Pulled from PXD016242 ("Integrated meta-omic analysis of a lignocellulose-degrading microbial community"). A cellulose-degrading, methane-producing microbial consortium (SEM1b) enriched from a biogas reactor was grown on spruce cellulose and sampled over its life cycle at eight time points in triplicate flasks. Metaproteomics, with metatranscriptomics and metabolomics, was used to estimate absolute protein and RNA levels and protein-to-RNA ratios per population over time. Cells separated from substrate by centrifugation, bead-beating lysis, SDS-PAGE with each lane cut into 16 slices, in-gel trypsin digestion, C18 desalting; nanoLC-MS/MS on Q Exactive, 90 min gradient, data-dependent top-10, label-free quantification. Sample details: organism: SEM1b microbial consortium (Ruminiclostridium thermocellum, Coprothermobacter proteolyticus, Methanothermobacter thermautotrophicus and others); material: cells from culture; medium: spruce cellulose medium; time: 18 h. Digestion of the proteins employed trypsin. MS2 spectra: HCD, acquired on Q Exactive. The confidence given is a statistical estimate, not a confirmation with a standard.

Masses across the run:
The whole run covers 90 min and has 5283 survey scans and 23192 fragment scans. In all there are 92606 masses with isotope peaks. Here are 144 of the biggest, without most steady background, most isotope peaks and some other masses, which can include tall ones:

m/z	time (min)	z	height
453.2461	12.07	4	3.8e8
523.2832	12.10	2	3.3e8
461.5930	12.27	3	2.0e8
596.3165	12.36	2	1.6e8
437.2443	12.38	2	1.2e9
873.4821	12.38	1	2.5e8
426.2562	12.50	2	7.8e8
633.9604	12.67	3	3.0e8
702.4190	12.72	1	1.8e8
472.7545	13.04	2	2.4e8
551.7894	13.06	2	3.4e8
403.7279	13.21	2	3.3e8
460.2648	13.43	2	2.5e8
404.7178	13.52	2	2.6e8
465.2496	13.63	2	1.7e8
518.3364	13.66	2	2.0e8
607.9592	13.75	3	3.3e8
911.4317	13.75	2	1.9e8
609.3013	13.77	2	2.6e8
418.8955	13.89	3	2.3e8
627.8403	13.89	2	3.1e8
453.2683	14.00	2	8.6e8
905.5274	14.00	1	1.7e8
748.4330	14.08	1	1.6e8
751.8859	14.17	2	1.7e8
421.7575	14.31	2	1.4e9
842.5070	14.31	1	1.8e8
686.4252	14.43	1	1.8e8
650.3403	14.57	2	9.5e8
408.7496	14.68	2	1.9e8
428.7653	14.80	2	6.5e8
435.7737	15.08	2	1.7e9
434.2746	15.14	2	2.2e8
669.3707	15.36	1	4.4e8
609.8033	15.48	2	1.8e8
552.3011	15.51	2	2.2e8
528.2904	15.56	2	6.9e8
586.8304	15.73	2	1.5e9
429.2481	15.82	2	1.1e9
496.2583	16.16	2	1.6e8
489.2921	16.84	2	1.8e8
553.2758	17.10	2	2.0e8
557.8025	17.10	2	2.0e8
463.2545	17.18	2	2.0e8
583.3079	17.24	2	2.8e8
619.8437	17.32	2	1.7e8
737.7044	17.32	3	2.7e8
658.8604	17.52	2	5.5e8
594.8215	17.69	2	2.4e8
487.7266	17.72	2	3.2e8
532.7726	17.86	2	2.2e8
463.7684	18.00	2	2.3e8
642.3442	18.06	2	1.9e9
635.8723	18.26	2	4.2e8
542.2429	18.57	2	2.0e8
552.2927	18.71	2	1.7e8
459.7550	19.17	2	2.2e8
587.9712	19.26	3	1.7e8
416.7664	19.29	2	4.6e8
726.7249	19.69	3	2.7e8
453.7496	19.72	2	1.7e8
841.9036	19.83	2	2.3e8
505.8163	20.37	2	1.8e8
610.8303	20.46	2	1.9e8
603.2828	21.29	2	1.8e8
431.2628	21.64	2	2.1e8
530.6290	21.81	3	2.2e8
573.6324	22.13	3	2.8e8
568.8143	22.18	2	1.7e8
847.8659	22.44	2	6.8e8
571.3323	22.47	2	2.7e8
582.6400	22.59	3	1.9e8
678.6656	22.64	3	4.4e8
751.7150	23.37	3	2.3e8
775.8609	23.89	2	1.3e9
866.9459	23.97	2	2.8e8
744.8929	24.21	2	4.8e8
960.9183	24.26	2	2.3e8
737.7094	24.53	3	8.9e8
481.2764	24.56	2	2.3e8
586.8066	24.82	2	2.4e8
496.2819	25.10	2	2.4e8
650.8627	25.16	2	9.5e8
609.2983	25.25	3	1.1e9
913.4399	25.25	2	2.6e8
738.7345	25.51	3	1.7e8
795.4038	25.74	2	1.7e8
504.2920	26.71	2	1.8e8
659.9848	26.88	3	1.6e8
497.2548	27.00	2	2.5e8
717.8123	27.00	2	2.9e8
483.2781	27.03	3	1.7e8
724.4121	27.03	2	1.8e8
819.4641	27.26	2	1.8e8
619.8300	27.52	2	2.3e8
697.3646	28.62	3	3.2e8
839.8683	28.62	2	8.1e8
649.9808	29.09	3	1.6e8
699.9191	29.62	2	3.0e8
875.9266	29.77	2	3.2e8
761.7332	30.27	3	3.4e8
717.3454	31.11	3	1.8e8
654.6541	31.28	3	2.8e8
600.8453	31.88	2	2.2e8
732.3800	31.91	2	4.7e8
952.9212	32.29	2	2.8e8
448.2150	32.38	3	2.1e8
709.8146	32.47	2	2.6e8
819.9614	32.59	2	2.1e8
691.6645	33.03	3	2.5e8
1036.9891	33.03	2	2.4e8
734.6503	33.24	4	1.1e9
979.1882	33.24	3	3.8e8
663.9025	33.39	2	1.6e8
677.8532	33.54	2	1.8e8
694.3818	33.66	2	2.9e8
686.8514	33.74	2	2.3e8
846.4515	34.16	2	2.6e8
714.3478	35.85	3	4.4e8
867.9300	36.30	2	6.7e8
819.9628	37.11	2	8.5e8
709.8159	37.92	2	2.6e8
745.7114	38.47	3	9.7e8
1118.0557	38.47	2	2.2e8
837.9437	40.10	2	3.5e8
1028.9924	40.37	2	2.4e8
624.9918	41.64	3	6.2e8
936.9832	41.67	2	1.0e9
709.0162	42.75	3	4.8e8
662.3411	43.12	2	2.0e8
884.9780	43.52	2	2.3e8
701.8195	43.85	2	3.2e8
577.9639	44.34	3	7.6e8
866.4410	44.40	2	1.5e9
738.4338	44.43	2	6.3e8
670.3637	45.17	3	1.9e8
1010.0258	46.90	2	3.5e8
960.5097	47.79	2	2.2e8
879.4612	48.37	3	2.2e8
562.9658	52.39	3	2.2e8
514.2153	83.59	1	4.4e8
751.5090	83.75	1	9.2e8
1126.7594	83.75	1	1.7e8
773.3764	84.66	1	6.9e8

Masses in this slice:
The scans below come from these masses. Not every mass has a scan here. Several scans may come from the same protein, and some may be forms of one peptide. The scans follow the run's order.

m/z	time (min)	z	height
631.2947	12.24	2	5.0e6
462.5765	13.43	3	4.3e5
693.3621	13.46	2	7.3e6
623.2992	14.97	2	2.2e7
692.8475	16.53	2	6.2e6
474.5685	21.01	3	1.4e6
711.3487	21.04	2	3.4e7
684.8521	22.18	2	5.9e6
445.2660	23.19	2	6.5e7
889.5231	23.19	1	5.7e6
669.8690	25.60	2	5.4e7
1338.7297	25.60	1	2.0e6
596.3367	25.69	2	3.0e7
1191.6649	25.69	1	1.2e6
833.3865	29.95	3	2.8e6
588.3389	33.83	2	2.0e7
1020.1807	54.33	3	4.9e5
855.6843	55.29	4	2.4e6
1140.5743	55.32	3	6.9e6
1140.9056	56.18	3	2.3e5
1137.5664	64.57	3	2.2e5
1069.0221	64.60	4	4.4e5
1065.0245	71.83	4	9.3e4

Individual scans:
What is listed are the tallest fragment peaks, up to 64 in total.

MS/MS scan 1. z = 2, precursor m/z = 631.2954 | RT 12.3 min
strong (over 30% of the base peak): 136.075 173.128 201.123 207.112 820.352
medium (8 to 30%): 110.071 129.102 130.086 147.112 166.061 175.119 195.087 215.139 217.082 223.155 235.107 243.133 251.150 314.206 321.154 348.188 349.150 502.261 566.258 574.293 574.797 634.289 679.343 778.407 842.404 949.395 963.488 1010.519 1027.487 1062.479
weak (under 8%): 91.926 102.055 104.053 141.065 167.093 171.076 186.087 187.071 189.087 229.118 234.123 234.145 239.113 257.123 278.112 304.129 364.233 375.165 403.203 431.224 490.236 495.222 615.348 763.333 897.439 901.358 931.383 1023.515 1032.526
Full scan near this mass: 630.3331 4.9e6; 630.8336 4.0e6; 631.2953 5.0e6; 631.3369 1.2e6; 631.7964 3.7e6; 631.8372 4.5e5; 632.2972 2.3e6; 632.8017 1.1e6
Ranking: {"AYGGAYIAM(+15.99)NSK": "99%"}
Source protein: Carboxyl transferase (Cthe_0699, A3DDA5, Acetivibrio thermocellus)
Marked peaks:
104.053 → imm. M
129.102 → y1-H2O
130.086 → y1-NH3
136.075 → imm. Y
147.112 → y1
186.087 → internal GGA
207.112 → a2
234.145 → y2
235.107 → b2
278.112 → internal YGG
321.154 → a4
348.188 → y3
349.150 → b4
431.224 → y4-CH4SO
495.222 → y4
502.261 → y5-CH4SO
566.258 → y5
615.348 → y6-CH4SO
679.343 → y6
778.407 → y7-CH4SO
842.404 → y7
963.488 → y10-CH4SO
1027.487 → y10

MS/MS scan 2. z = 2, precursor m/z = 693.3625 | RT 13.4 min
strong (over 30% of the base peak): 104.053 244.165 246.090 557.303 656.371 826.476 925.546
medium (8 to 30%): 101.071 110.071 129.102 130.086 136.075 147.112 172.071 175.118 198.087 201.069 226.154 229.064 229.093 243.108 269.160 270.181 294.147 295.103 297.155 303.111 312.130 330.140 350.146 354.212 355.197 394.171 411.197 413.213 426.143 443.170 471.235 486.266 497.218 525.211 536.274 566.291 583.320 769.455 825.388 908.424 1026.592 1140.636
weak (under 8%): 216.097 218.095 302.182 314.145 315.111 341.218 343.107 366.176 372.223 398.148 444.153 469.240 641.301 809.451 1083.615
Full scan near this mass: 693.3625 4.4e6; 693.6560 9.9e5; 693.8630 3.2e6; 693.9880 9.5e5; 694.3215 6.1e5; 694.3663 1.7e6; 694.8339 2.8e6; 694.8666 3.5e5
Ranking: {"MNGGTVGIVANQPK": "99%"}
Source protein: Carboxyl transferase (Cthe_0699, A3DDA5, Acetivibrio thermocellus)
Marked peaks:
101.071 → imm. Q
104.053 → imm. M
129.102 → y1-H2O
130.086 → y1-NH3
147.112 → y1
172.071 → internal NG
198.087 → internal GGT-H2O
216.097 → internal GGT
218.095 → a2
226.154 → y2-H2O
229.064 → b2-NH3
229.093 → internal NGG
243.108 → internal NQ
244.165 → y2
246.090 → b2
270.181 → internal VGI
303.111 → b3
314.145 → internal ANQ
330.140 → internal NGGT
341.218 → internal GIVA
343.107 → b4-NH3
354.212 → y3-H2O
355.197 → y3-NH3
372.223 → y3
411.197 → internal ANQP
413.213 → internal VANQ
443.170 → b5-H2O
444.153 → b5-NH3
469.240 → y4-NH3
486.266 → y4
557.303 → y5
656.371 → y6
769.455 → y7
809.451 → y8-NH3
826.476 → y8
925.546 → y9
1026.592 → y10
1083.615 → y11
1140.636 → y12

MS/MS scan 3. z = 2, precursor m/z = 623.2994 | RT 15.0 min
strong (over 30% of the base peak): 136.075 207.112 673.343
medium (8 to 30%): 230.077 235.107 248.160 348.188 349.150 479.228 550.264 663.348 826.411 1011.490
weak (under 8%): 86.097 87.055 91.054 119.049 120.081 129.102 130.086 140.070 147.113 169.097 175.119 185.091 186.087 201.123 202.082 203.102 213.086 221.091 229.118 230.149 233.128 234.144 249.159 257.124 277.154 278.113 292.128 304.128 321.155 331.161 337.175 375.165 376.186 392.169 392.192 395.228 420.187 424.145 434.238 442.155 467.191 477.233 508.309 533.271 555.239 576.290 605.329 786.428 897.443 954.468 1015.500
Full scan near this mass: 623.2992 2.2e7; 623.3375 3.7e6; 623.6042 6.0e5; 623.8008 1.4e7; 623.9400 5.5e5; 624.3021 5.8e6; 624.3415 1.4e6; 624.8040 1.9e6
Compared with scan 1, this peptide measures about 15.99 Da lighter. Recurring here: that scan's b2, b4, y1, y2 and y3. Shifted by that mass: that scan's y4 to 479.228, y5 to 550.264, y6 to 663.348, y7 to 826.411, y10 to 1011.490.
Ranking: {"AYGGAYIAMNSK": "99%"}
Source protein: Carboxyl transferase (Cthe_0699, A3DDA5, Acetivibrio thermocellus)
Marked peaks:
86.097 → imm. L/I
87.055 → imm. N
129.102 → y1-H2O
130.086 → y1-NH3
136.075 → imm. Y
147.113 → y1
186.087 → internal GGA
202.082 → internal NS
207.112 → a2
221.091 → internal YG
234.144 → y2
235.107 → b2
249.159 → internal YI-CO
277.154 → internal YI
278.113 → internal YGG
292.128 → b3
321.155 → a4
331.161 → y3-NH3
348.188 → y3
349.150 → b4
392.192 → a5
420.187 → b5
479.228 → y4
550.264 → y5
663.348 → y6
826.411 → y7
897.443 → y8
954.468 → y9
1011.490 → y10

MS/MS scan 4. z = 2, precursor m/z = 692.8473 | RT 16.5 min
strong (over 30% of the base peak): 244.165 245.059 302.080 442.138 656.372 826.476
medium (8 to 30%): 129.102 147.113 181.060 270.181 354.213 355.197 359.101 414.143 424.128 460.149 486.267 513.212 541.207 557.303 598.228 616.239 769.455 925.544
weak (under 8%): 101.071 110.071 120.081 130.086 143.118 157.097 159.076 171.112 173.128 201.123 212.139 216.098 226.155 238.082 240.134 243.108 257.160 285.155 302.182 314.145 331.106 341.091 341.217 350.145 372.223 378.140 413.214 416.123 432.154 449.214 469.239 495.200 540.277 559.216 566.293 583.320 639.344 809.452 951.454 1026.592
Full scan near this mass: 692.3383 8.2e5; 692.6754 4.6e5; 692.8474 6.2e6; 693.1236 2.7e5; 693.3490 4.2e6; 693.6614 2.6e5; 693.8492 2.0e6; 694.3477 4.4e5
Compared with scan 2, the neutral mass is about 1.03 Da lighter. The peaks in common include scan 2's y3, y4, y5, y6, y7, y8, y9 and y10. Moved by the same mass: that scan's b2 to 245.059, b3 to 302.080.
Ranking: {"M(+15.99)N(-17.03)GGTVGIVANQPK": "75%", "something else": "25%"}
Source protein: Carboxyl transferase (Cthe_0699, A3DDA5, Acetivibrio thermocellus), if the peptide is right
Marked peaks:
101.071 → imm. Q
129.102 → y1-H2O
130.086 → y1-NH3
143.118 → internal GI-CO
147.113 → y1
157.097 → internal VG
159.076 → internal GT
171.112 → internal GI
173.128 → internal TV-CO
181.060 → b2-CH4SO
201.123 → internal TV
216.098 → internal GGT
226.155 → y2-H2O
238.082 → b3-CH4SO
243.108 → internal NQ
244.165 → y2
245.059 → b2
270.181 → internal VGI
285.155 → internal VAN
302.080 → b3
314.145 → internal ANQ
331.106 → a4
341.091 → b4-H2O
341.217 → internal GIVA
354.213 → y3-H2O
355.197 → y3-NH3
359.101 → b4
372.223 → y3
413.214 → internal VANQ
432.154 → a5
442.138 → b5-H2O
460.149 → b5
469.239 → y4-NH3
486.267 → y4
540.277 → y5-NH3
541.207 → b6-H2O
557.303 → y5
559.216 → b6
598.228 → b7-H2O
616.239 → b7
639.344 → y6-NH3
656.372 → y6
769.455 → y7
809.452 → y8-NH3
826.476 → y8
925.544 → y9
1026.592 → y10

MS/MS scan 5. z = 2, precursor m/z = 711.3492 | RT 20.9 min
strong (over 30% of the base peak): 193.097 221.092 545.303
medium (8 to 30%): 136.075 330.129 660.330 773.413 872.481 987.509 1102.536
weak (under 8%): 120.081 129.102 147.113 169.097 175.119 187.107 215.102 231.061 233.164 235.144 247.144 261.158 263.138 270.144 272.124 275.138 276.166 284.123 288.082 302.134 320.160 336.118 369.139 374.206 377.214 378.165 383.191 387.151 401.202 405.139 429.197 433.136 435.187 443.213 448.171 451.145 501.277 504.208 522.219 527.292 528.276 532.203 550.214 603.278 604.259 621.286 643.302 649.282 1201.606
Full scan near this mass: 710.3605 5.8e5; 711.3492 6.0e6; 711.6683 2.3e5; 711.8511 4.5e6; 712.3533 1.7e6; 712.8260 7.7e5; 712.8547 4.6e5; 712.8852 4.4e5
Ranking: {"GYVDDVIDPATTR": "99%"}
Source protein: Carboxyl transferase (Cthe_0699, A3DDA5, Acetivibrio thermocellus)
Marked peaks:
136.075 → imm. Y
169.097 → internal PA
175.119 → y1
187.107 → internal VD-CO
193.097 → a2
215.102 → internal VD
221.092 → b2
231.061 → internal DD
235.144 → internal YV-CO
263.138 → internal YV
270.144 → internal PAT
276.166 → y2
284.123 → internal DPA
320.160 → b3
330.129 → internal VDD
377.214 → y3
378.165 → internal YVD
429.197 → internal VDDV
435.187 → b4
443.213 → internal DDVI
522.219 → a5
527.292 → y5-H2O
528.276 → y5-NH3
532.203 → b5-H2O
545.303 → y5
550.214 → b5
621.286 → a6
643.302 → y6-NH3
649.282 → b6
660.330 → y6
773.413 → y7
872.481 → y8
987.509 → y9
1102.536 → y10
1201.606 → y11

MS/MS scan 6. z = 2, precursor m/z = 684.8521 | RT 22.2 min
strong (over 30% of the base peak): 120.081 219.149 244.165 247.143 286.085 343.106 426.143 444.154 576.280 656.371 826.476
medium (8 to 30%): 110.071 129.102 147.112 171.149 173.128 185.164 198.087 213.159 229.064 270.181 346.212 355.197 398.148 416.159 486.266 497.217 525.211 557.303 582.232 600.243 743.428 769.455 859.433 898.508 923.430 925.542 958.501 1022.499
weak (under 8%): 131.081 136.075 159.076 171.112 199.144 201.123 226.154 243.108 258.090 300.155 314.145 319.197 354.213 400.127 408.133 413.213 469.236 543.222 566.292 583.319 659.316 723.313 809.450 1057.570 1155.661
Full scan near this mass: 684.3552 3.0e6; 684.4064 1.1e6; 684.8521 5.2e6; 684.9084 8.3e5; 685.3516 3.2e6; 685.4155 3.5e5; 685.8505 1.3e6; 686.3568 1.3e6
Against scan 2, the neutral mass is about 17.02 Da lighter. Shared peaks include scan 2's y1, y2, y4, y5, y6, y7, y8 and y9. Shifted by that mass: that scan's b2 to 229.064, b3 to 286.085.
Ranking: {"MN(-17.03)GGTVGIVANQPK": "70%", "something else": "30%"}
Source protein: Carboxyl transferase (Cthe_0699, A3DDA5, Acetivibrio thermocellus), if the peptide is right
Marked peaks:
129.102 → y1-H2O
131.081 → internal GT-CO
147.112 → y1
159.076 → internal GT
171.112 → internal GI
173.128 → internal TV-CO
185.164 → internal IV-CO
201.123 → internal TV
213.159 → internal IV
226.154 → y2-H2O
229.064 → b2
243.108 → internal NQ
244.165 → y2
258.090 → a3
270.181 → internal VGI
286.085 → b3
314.145 → internal ANQ
343.106 → b4
354.213 → y3-H2O
355.197 → y3-NH3
413.213 → internal VANQ
416.159 → a5
426.143 → b5-H2O
444.154 → b5
469.236 → y4-NH3
486.266 → y4
525.211 → b6-H2O
543.222 → b6
557.303 → y5
582.232 → b7-H2O
600.243 → b7
656.371 → y6
769.455 → y7
809.450 → y8-NH3
826.476 → y8
925.542 → y9

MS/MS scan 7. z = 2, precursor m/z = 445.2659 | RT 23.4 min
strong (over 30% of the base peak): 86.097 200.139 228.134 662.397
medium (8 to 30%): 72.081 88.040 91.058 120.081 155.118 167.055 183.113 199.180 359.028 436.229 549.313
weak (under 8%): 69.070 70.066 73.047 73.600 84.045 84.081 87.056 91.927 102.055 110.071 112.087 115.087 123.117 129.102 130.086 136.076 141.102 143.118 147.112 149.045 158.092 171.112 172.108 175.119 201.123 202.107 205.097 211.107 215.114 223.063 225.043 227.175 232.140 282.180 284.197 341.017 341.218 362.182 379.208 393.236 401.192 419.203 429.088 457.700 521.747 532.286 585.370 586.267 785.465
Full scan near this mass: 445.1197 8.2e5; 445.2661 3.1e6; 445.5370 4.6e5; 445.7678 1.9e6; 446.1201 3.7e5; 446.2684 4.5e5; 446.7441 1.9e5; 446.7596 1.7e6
Ranking: {"NIIIGFGR": "99%"}
Source protein: Carboxyl transferase (Cthe_0699, A3DDA5, Acetivibrio thermocellus)
Marked peaks:
86.097 → imm. L/I
87.056 → a1
112.087 → imm. R-NH3
120.081 → imm. F
143.118 → internal IG-CO
158.092 → y1-NH3
171.112 → internal IG
175.119 → y1
199.180 → internal II-CO
200.139 → a2
205.097 → internal GF
211.107 → b2-NH3
215.114 → y2-NH3
227.175 → internal II
228.134 → b2
232.140 → y2
284.197 → internal IIG
341.218 → b3
362.182 → y3-NH3
379.208 → y3
419.203 → y4-NH3
436.229 → y4
532.286 → y5-NH3
549.313 → y5
662.397 → y6

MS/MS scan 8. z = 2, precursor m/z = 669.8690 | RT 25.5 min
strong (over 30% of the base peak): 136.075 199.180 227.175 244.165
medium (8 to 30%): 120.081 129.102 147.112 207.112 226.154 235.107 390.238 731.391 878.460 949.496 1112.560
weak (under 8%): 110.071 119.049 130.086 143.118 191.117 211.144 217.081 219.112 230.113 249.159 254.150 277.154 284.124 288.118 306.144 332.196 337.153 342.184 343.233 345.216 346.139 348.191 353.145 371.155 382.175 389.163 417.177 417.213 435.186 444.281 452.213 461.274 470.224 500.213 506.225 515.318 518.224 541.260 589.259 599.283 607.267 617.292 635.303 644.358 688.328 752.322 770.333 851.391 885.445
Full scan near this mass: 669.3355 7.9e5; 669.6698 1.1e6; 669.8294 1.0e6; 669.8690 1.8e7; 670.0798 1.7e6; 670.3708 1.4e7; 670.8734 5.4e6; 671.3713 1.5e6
Ranking: {"LLYAFSEATVPK": "99%"}
Source protein: Carboxyl transferase (Cthe_0699, A3DDA5, Acetivibrio thermocellus)
Marked peaks:
120.081 → imm. F
129.102 → y1-H2O
130.086 → y1-NH3
136.075 → imm. Y
147.112 → y1
191.117 → internal AF-CO
199.180 → a2
207.112 → internal YA-CO
217.081 → internal SE
219.112 → internal AF
226.154 → y2-H2O
227.175 → b2
235.107 → internal YA
244.165 → y2
249.159 → internal LY-CO
277.154 → internal LY
288.118 → internal SEA
306.144 → internal AFS
343.233 → y3
348.191 → internal LYA
382.175 → internal YAF
389.163 → internal SEAT
390.238 → b3
435.186 → internal AFSE
444.281 → y4
461.274 → b4
515.318 → y5
644.358 → y6
731.391 → y7
878.460 → y8
949.496 → y9
1112.560 → y10

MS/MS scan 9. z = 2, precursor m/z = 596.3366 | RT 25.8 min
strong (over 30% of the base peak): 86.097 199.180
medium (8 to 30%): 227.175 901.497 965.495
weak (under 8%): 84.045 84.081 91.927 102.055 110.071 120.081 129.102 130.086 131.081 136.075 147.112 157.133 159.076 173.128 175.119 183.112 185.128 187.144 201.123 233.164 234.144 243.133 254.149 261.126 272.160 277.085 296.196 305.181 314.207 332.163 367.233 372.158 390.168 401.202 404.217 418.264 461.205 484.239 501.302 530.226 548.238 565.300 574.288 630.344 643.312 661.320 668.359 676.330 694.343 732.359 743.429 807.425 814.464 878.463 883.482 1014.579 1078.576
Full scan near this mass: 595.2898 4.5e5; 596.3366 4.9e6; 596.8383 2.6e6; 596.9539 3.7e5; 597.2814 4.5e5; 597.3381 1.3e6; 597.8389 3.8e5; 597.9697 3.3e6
Ranking: {"LISALEM(+15.99)LASK": "99%"}
Source protein: Carboxyl transferase (Cthe_0699, A3DDA5, Acetivibrio thermocellus)
Marked peaks:
84.045 → imm. E-H2O
84.081 → imm. K-NH3
86.097 → imm. L/I
102.055 → imm. E
129.102 → y1-H2O
130.086 → y1-NH3
131.081 → internal SA-CO
147.112 → y1
157.133 → internal AL-CO
159.076 → internal SA
173.128 → internal IS-CO
183.112 → internal IS-H2O
185.128 → internal AL
199.180 → a2
201.123 → internal IS
227.175 → b2
234.144 → y2
243.133 → internal LE
254.149 → internal ISA-H2O
261.126 → internal M(+15.99)L
272.160 → internal ISA
277.085 → internal EM(+15.99)
296.196 → b3-H2O
305.181 → y3
314.207 → b3
332.163 → internal M(+15.99)LA
367.233 → b4-H2O
372.158 → internal LEM(+15.99)-H2O
390.168 → internal LEM(+15.99)
401.202 → internal SALE
404.217 → y7++
418.264 → y4
461.205 → internal ALEM(+15.99)
501.302 → y5-CH4SO
565.300 → y5
630.344 → y6-CH4SO
676.330 → y6-H2O
694.343 → y6
743.429 → y7-CH4SO
807.425 → y7
814.464 → y8-CH4SO
878.463 → y8
901.497 → y9-CH4SO
965.495 → y9
1014.579 → y10-CH4SO
1078.576 → y10

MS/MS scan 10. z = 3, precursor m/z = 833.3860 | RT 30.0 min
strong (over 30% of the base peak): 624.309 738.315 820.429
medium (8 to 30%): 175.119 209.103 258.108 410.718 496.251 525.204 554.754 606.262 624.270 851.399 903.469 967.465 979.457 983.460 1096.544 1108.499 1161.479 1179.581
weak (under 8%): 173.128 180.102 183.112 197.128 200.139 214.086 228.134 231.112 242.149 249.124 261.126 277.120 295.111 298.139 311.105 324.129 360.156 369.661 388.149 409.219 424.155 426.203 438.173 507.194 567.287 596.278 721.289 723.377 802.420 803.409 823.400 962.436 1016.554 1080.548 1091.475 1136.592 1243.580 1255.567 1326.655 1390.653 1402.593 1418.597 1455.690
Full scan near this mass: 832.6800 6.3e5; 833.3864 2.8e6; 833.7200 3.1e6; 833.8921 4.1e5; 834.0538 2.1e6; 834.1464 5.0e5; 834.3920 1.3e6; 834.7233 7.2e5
Ranking: none found

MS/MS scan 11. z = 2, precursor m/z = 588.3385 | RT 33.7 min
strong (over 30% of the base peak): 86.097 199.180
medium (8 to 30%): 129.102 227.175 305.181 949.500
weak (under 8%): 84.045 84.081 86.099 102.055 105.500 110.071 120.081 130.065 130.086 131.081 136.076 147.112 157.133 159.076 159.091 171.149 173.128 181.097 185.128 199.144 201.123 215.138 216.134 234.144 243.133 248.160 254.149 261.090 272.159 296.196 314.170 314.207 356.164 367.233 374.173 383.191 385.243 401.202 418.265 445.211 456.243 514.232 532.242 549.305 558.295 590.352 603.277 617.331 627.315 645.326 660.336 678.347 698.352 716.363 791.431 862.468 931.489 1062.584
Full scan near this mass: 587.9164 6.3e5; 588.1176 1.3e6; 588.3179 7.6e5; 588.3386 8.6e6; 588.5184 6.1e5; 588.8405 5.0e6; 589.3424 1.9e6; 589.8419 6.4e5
Compared with scan 9, this peptide measures about 16.00 Da lighter. The peaks in common include that scan's b2, b3, y1, y2, y3 and y4. Moved by the same mass: scan 9's y5 to 549.305, y6 to 678.347, y7 to 791.431, y8 to 862.468, y9 to 949.500.
Ranking: {"LISALEMLASK": "99%"}
Source protein: Carboxyl transferase (Cthe_0699, A3DDA5, Acetivibrio thermocellus)
Marked peaks:
84.045 → imm. E-H2O
84.081 → imm. K-NH3
86.097 → imm. L/I
102.055 → imm. E
129.102 → y1-H2O
130.086 → y1-NH3
131.081 → internal SA-CO
147.112 → y1
157.133 → internal AL-CO
159.076 → internal SA
173.128 → internal IS-CO
185.128 → internal AL
199.180 → a2
201.123 → internal IS
215.138 → internal LE-CO
216.134 → y2-H2O
227.175 → b2
234.144 → y2
243.133 → internal LE
254.149 → internal ISA-H2O
261.090 → internal EM
272.159 → internal ISA
296.196 → b3-H2O
305.181 → y3
314.170 → internal ALE
314.207 → b3
356.164 → internal LEM-H2O
367.233 → b4-H2O
374.173 → internal LEM
385.243 → b4
401.202 → internal SALE
418.265 → y4
445.211 → internal ALEM
549.305 → y5
660.336 → y6-H2O
678.347 → y6
791.431 → y7
862.468 → y8
931.489 → y9-H2O
949.500 → y9
1062.584 → y10

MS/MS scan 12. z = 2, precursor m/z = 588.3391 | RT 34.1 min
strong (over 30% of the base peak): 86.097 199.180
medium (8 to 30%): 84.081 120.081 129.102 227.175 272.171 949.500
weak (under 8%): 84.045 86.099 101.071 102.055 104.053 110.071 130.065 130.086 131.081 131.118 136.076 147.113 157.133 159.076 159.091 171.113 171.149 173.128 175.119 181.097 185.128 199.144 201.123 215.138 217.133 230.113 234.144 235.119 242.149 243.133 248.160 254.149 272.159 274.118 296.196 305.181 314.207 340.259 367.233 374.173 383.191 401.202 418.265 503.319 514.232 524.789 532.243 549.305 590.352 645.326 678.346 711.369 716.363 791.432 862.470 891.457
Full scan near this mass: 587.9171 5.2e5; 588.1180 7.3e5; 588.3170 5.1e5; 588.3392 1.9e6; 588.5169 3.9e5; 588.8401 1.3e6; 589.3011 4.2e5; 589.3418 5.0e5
Same precursor as scan 11 and at about the same time. Recurring here: that scan's y2, y3, y4, y5, y6, y7, y8 and y9.
Ranking: {"LISALEMLASK": "99%"}
Source protein: Carboxyl transferase (Cthe_0699, A3DDA5, Acetivibrio thermocellus)
Marked peaks:
84.045 → imm. E-H2O
84.081 → imm. K-NH3
86.097 → imm. L/I
102.055 → imm. E
104.053 → imm. M
129.102 → y1-H2O
130.086 → y1-NH3
131.081 → internal SA-CO
147.113 → y1
157.133 → internal AL-CO
159.076 → internal SA
173.128 → internal IS-CO
185.128 → internal AL
199.180 → a2
201.123 → internal IS
215.138 → internal LE-CO
227.175 → b2
234.144 → y2
243.133 → internal LE
254.149 → internal ISA-H2O
272.159 → internal ISA
296.196 → b3-H2O
305.181 → y3
314.207 → b3
367.233 → b4-H2O
374.173 → internal LEM
401.202 → internal SALE
418.265 → y4
549.305 → y5
678.346 → y6
791.432 → y7
862.470 → y8
949.500 → y9

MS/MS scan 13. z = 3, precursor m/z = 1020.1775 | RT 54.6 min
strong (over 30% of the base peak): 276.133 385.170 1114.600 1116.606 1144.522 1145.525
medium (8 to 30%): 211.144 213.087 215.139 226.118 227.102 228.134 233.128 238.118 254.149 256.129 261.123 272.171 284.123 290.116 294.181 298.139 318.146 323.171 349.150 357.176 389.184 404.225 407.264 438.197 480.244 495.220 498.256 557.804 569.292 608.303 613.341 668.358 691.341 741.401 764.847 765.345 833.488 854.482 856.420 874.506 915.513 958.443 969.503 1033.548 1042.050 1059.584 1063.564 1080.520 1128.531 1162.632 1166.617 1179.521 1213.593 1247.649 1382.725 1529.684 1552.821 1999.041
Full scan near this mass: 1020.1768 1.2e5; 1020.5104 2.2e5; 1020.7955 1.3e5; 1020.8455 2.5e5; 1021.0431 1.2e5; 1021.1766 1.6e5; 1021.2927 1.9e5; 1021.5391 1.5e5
Ranking: {"HLGADM(+15.99)VFAWPSAEIAVMGPEGAANIIFK": "90%"}
Source protein: Carboxyl transferase (Cthe_0699, A3DDA5, Acetivibrio thermocellus)
Marked peaks:
238.118 → internal PSA-H2O
256.129 → internal PSA
284.123 → internal GPE
294.181 → y2
357.176 → internal LGAD
385.170 → internal PSAE
407.264 → y3
498.256 → internal PSAEI
569.292 → internal PSAEIA
764.847 → b14++
765.345 → b14++ isotope
833.488 → y8
958.443 → b9
1059.584 → y10
1080.520 → b10-CH4SO
1116.606 → y11
1144.522 → b10
1145.525 → b10 isotope
1247.649 → y12

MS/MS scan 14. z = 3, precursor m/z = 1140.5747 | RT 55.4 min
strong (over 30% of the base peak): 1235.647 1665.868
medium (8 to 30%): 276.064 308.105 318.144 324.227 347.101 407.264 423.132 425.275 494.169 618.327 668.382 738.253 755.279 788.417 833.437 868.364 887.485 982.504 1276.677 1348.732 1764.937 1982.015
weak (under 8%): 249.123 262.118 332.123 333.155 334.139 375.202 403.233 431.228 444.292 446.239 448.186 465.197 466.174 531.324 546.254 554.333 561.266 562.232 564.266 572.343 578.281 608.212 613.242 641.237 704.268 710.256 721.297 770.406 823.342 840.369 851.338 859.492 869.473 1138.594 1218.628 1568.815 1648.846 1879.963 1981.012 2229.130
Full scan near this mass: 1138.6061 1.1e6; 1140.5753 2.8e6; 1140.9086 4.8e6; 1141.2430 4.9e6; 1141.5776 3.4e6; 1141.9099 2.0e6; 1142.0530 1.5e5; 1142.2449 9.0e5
Ranking: {"FC(+57.02)DAFNIPIITFTDVPGYLPGVGQEHSGVIR": "99%"}
Source protein: Carboxyl transferase (Cthe_0699, A3DDA5, Acetivibrio thermocellus)
Marked peaks:
249.123 → internal TF
262.118 → internal FN
276.064 → internal C(+57.02)D
308.105 → b2
318.144 → internal PGY
324.227 → internal IPI
333.155 → internal AFN
334.139 → internal DAF
347.101 → internal C(+57.02)DA
375.202 → internal FNI
423.132 → b3
425.275 → internal PIIT
431.228 → internal PGYL
444.292 → y4
446.239 → internal AFNI
465.197 → internal TFTD
466.174 → a4
494.169 → b4
531.324 → y5
572.343 → internal PIITF
613.242 → a5
618.327 → y12++
641.237 → b5
668.382 → y6
738.253 → b6-NH3
755.279 → b6
833.437 → y16++
840.369 → a7
851.338 → b7-NH3
868.364 → b7
982.504 → y9
1138.594 → y11
1218.628 → y12-NH3
1235.647 → y12
1276.677 → y24++
1348.732 → y13
1568.815 → y15
1648.846 → y16-NH3
1665.868 → y16
1764.937 → y17
1879.963 → y18
1981.012 → y19
1982.015 → y19 isotope
2229.130 → y21

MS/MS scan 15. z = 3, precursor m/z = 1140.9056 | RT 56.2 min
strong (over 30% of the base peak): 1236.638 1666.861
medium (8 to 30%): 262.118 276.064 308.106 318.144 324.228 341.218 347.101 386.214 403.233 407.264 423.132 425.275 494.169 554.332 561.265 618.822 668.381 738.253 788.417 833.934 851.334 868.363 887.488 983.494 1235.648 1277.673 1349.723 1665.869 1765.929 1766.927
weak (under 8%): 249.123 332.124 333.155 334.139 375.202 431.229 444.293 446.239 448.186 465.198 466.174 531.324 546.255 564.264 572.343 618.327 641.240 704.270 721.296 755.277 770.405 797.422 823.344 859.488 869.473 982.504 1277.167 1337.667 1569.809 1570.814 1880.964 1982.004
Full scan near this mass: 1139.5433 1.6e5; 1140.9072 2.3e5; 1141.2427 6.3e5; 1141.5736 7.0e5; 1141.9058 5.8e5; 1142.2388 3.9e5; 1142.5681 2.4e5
Against scan 14, the neutral mass is about 0.99 Da heavier. Shared peaks include that scan's b3, b4, b5, b6, b7, y4, y5 and y6. Shifted by that mass, divided by the ion's charge: scan 14's y9 to 983.494, y12 to 1236.638, y12++ to 618.822, y13 to 1349.723, y15 to 1569.809.
Ranking: {"FC(+57.02)DAFNIPIITFTDVPGYLPGVGQ(+0.98)EHSGVIR": "95%"}
Source protein: Carboxyl transferase (Cthe_0699, A3DDA5, Acetivibrio thermocellus)
Marked peaks:
249.123 → internal TF
262.118 → internal FN
276.064 → internal C(+57.02)D
308.106 → b2
318.144 → internal PGY
324.228 → internal IPI
333.155 → internal AFN
334.139 → internal DAF
347.101 → internal C(+57.02)DA
375.202 → internal FNI
423.132 → b3
425.275 → internal PIIT
431.229 → internal PGYL
444.293 → y4
446.239 → internal AFNI
448.186 → internal DAFN
465.198 → internal TFTD
466.174 → a4
494.169 → b4
531.324 → y5
572.343 → internal PIITF
618.822 → y12++
641.240 → b5
668.381 → y6
738.253 → b6-NH3
755.277 → b6
797.422 → y7
833.934 → y16++
851.334 → b7-NH3
868.363 → b7
982.504 → y19-H2O++
983.494 → y9
1236.638 → y12
1277.167 → y24++
1277.673 → y24++ isotope
1349.723 → y13
1569.809 → y15
1570.814 → y15 isotope
1666.861 → y16
1765.929 → y17
1766.927 → y17 isotope
1880.964 → y18
1982.004 → y19

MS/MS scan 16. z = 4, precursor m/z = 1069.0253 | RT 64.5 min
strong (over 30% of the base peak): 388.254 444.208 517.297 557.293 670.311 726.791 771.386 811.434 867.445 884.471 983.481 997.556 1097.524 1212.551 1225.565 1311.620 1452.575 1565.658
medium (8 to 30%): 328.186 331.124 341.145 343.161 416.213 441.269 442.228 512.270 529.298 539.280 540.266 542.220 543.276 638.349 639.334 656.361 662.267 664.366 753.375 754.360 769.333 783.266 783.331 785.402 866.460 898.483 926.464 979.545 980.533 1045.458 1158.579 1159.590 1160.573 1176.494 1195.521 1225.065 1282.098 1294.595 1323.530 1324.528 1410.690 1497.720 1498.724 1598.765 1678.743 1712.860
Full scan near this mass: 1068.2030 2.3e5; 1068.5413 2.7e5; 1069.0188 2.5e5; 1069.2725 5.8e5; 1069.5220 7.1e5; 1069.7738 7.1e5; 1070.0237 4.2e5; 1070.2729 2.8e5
Ranking: {"ITDNLVDIIPQDSNKPYDMM(+15.99)EIITSVVDNGDFFEIQK": "45%", "ITDNLVDIIPQDSNKPYDM(+15.99)MEIITSVVDNGDFFEIQK": "45%"}
Source protein: Carboxyl transferase (Cthe_0699, A3DDA5, Acetivibrio thermocellus)
Marked peaks under the best match:
328.186 → internal LVD
331.124 → internal TDN
341.145 → internal PQD
343.161 → internal DNL
388.254 → y3
416.213 → a4
441.269 → internal LVDI
442.228 → internal DNLV
444.208 → b4
517.297 → y4
529.298 → a5
539.280 → b5-H2O
540.266 → b5-NH3
542.220 → internal PQDSN
557.293 → b5
638.349 → b6-H2O
639.334 → b6-NH3
656.361 → b6
664.366 → y5
670.311 → internal PQDSNK
753.375 → b7-H2O
754.360 → b7-NH3
771.386 → b7
783.266 → internal PYDMM(+15.99)E
811.434 → y6
866.460 → b8-H2O
867.445 → b8-NH3
884.471 → b8
926.464 → y7
979.545 → b9-H2O
980.533 → b9-NH3
983.481 → y8
997.556 → b9
1097.524 → y9
1195.521 → y10-NH3
1212.551 → y10
1225.065 → b21++
1225.565 → b21++ isotope
1294.595 → y11-NH3
1311.620 → y11
1410.690 → y12
1497.720 → y13
1498.724 → y13 isotope
1598.765 → y14

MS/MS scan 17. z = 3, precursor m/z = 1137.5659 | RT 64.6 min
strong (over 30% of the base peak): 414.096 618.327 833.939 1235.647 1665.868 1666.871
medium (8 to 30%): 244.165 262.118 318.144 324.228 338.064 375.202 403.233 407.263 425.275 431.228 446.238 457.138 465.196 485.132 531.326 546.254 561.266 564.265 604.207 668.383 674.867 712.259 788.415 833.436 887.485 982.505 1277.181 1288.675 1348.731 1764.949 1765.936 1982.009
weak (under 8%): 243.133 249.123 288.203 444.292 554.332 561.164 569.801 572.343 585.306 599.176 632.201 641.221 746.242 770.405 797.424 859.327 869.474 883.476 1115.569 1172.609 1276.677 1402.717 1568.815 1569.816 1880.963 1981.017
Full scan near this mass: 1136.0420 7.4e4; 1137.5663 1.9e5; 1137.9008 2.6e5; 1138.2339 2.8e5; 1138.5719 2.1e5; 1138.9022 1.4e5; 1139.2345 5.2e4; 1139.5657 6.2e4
Compared with scan 14, this peptide measures about 9.03 Da lighter. Recurring here: that scan's y12++, y13, y15, y16, y16++, y17, y19 and y24++. Shifted by that mass: scan 14's b3 to 414.096, b4 to 485.132, b5 to 632.201, b6 to 746.242, b7 to 859.327.
Ranking: {"FC(+47.98)DAFNIPIITFTDVPGYLPGVGQEHSGVIR": "85%", "something else": "15%"}
Source protein: Carboxyl transferase (Cthe_0699, A3DDA5, Acetivibrio thermocellus)
Marked peaks:
249.123 → internal TF
262.118 → internal FN
288.203 → y2
318.144 → internal PGY
324.228 → internal IPI
338.064 → internal C(+47.98)DA
375.202 → internal FNI
414.096 → b3
425.275 → internal PIIT
431.228 → internal PGYL
444.292 → y4
446.238 → internal AFNI
457.138 → a4
465.196 → internal TFTD
485.132 → b4
531.326 → y5
569.801 → y11++
572.343 → internal PIITF
585.306 → internal PGYLPG
604.207 → a5
618.327 → y12++
632.201 → b5
668.383 → y6
674.867 → y13++
746.242 → b6
797.424 → y7
833.436 → y16++
833.939 → y16++ isotope
859.327 → b7
982.505 → y9
1235.647 → y12
1276.677 → y24++
1348.731 → y13
1568.815 → y15
1569.816 → y15 isotope
1665.868 → y16
1666.871 → y16 isotope
1764.949 → y17
1981.017 → y19
1982.009 → y19 isotope

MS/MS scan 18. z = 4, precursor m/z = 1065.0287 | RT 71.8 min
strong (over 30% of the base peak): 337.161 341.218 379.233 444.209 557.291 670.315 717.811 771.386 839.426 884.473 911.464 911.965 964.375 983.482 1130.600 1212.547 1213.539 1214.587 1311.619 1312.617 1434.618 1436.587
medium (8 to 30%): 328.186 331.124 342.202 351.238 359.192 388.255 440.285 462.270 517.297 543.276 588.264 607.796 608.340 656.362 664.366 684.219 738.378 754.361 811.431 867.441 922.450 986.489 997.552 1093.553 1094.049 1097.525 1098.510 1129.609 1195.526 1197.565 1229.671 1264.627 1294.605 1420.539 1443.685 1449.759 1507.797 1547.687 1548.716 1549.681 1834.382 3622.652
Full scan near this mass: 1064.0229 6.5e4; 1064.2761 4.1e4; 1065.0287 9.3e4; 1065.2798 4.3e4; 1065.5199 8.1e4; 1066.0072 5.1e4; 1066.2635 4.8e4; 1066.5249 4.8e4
Ranking: {"ITDNLVDIIPQDSNKPYDMMEIITSVVDNGDFFEIQK": "90%"}
Source protein: Carboxyl transferase (Cthe_0699, A3DDA5, Acetivibrio thermocellus)
Marked peaks:
328.186 → internal LVD
331.124 → internal TDN
342.202 → internal DII
388.255 → y3
444.209 → b4
517.297 → y4
557.291 → b5
656.362 → b6
664.366 → y5
670.315 → internal PQDSNK
754.361 → b7-NH3
771.386 → b7
811.431 → y6
867.441 → b8-NH3
884.473 → b8
983.482 → y8
997.552 → b9
1097.525 → y9
1195.526 → y10-NH3
1212.547 → y10
1213.539 → y10 isotope
1311.619 → y11
1312.617 → y11 isotope

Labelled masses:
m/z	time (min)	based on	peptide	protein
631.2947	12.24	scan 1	AYGGAYIAM(+15.99)NSK	Carboxyl transferase (A3DDA5)
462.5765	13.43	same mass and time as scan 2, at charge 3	MNGGTVGIVANQPK	Carboxyl transferase (A3DDA5)
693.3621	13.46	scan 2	MNGGTVGIVANQPK	Carboxyl transferase (A3DDA5)
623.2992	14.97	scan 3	AYGGAYIAMNSK	Carboxyl transferase (A3DDA5)
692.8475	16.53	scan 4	M(+15.99)N(-17.03)GGTVGIVANQPK (uncertain)	Carboxyl transferase (A3DDA5), if the peptide is right
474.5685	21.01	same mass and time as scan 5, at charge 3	GYVDDVIDPATTR	Carboxyl transferase (A3DDA5)
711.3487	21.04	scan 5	GYVDDVIDPATTR	Carboxyl transferase (A3DDA5)
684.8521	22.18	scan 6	MN(-17.03)GGTVGIVANQPK (uncertain)	Carboxyl transferase (A3DDA5), if the peptide is right
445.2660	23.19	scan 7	NIIIGFGR	Carboxyl transferase (A3DDA5)
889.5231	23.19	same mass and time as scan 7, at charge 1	NIIIGFGR	Carboxyl transferase (A3DDA5)
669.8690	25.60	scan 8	LLYAFSEATVPK	Carboxyl transferase (A3DDA5)
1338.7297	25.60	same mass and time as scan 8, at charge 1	LLYAFSEATVPK	Carboxyl transferase (A3DDA5)
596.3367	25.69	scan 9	LISALEM(+15.99)LASK	Carboxyl transferase (A3DDA5)
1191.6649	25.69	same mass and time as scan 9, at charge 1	LISALEM(+15.99)LASK	Carboxyl transferase (A3DDA5)
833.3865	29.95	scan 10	unknown	-
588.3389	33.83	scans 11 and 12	LISALEMLASK	Carboxyl transferase (A3DDA5)
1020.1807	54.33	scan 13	HLGADM(+15.99)VFAWPSAEIAVMGPEGAANIIFK	Carboxyl transferase (A3DDA5)
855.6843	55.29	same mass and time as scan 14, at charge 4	FC(+57.02)DAFNIPIITFTDVPGYLPGVGQEHSGVIR	Carboxyl transferase (A3DDA5)
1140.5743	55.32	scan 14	FC(+57.02)DAFNIPIITFTDVPGYLPGVGQEHSGVIR	Carboxyl transferase (A3DDA5)
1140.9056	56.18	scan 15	FC(+57.02)DAFNIPIITFTDVPGYLPGVGQ(+0.98)EHSGVIR	Carboxyl transferase (A3DDA5)
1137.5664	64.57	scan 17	FC(+47.98)DAFNIPIITFTDVPGYLPGVGQEHSGVIR	Carboxyl transferase (A3DDA5)
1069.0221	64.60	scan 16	ITDNLVDIIPQDSNKPYDMM(+15.99)EIITSVVDNGDFFEIQK (site uncertain)	Carboxyl transferase (A3DDA5)
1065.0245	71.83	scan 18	ITDNLVDIIPQDSNKPYDMMEIITSVVDNGDFFEIQK	Carboxyl transferase (A3DDA5)

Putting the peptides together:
- Scans 1, 2, 3, 5, 7, 8, 9, 11, 12, 13, 14, 15, 16, 17 and 18: 9 peptides of Carboxyl transferase (Cthe_0699, A3DDA5, Acetivibrio thermocellus). These scans cover residues 267-303, 308-329, 349-379, 384-395, 403-443, 477-489 and 492-502 of its 516 residues. Scans 4 and 6 may belong here too.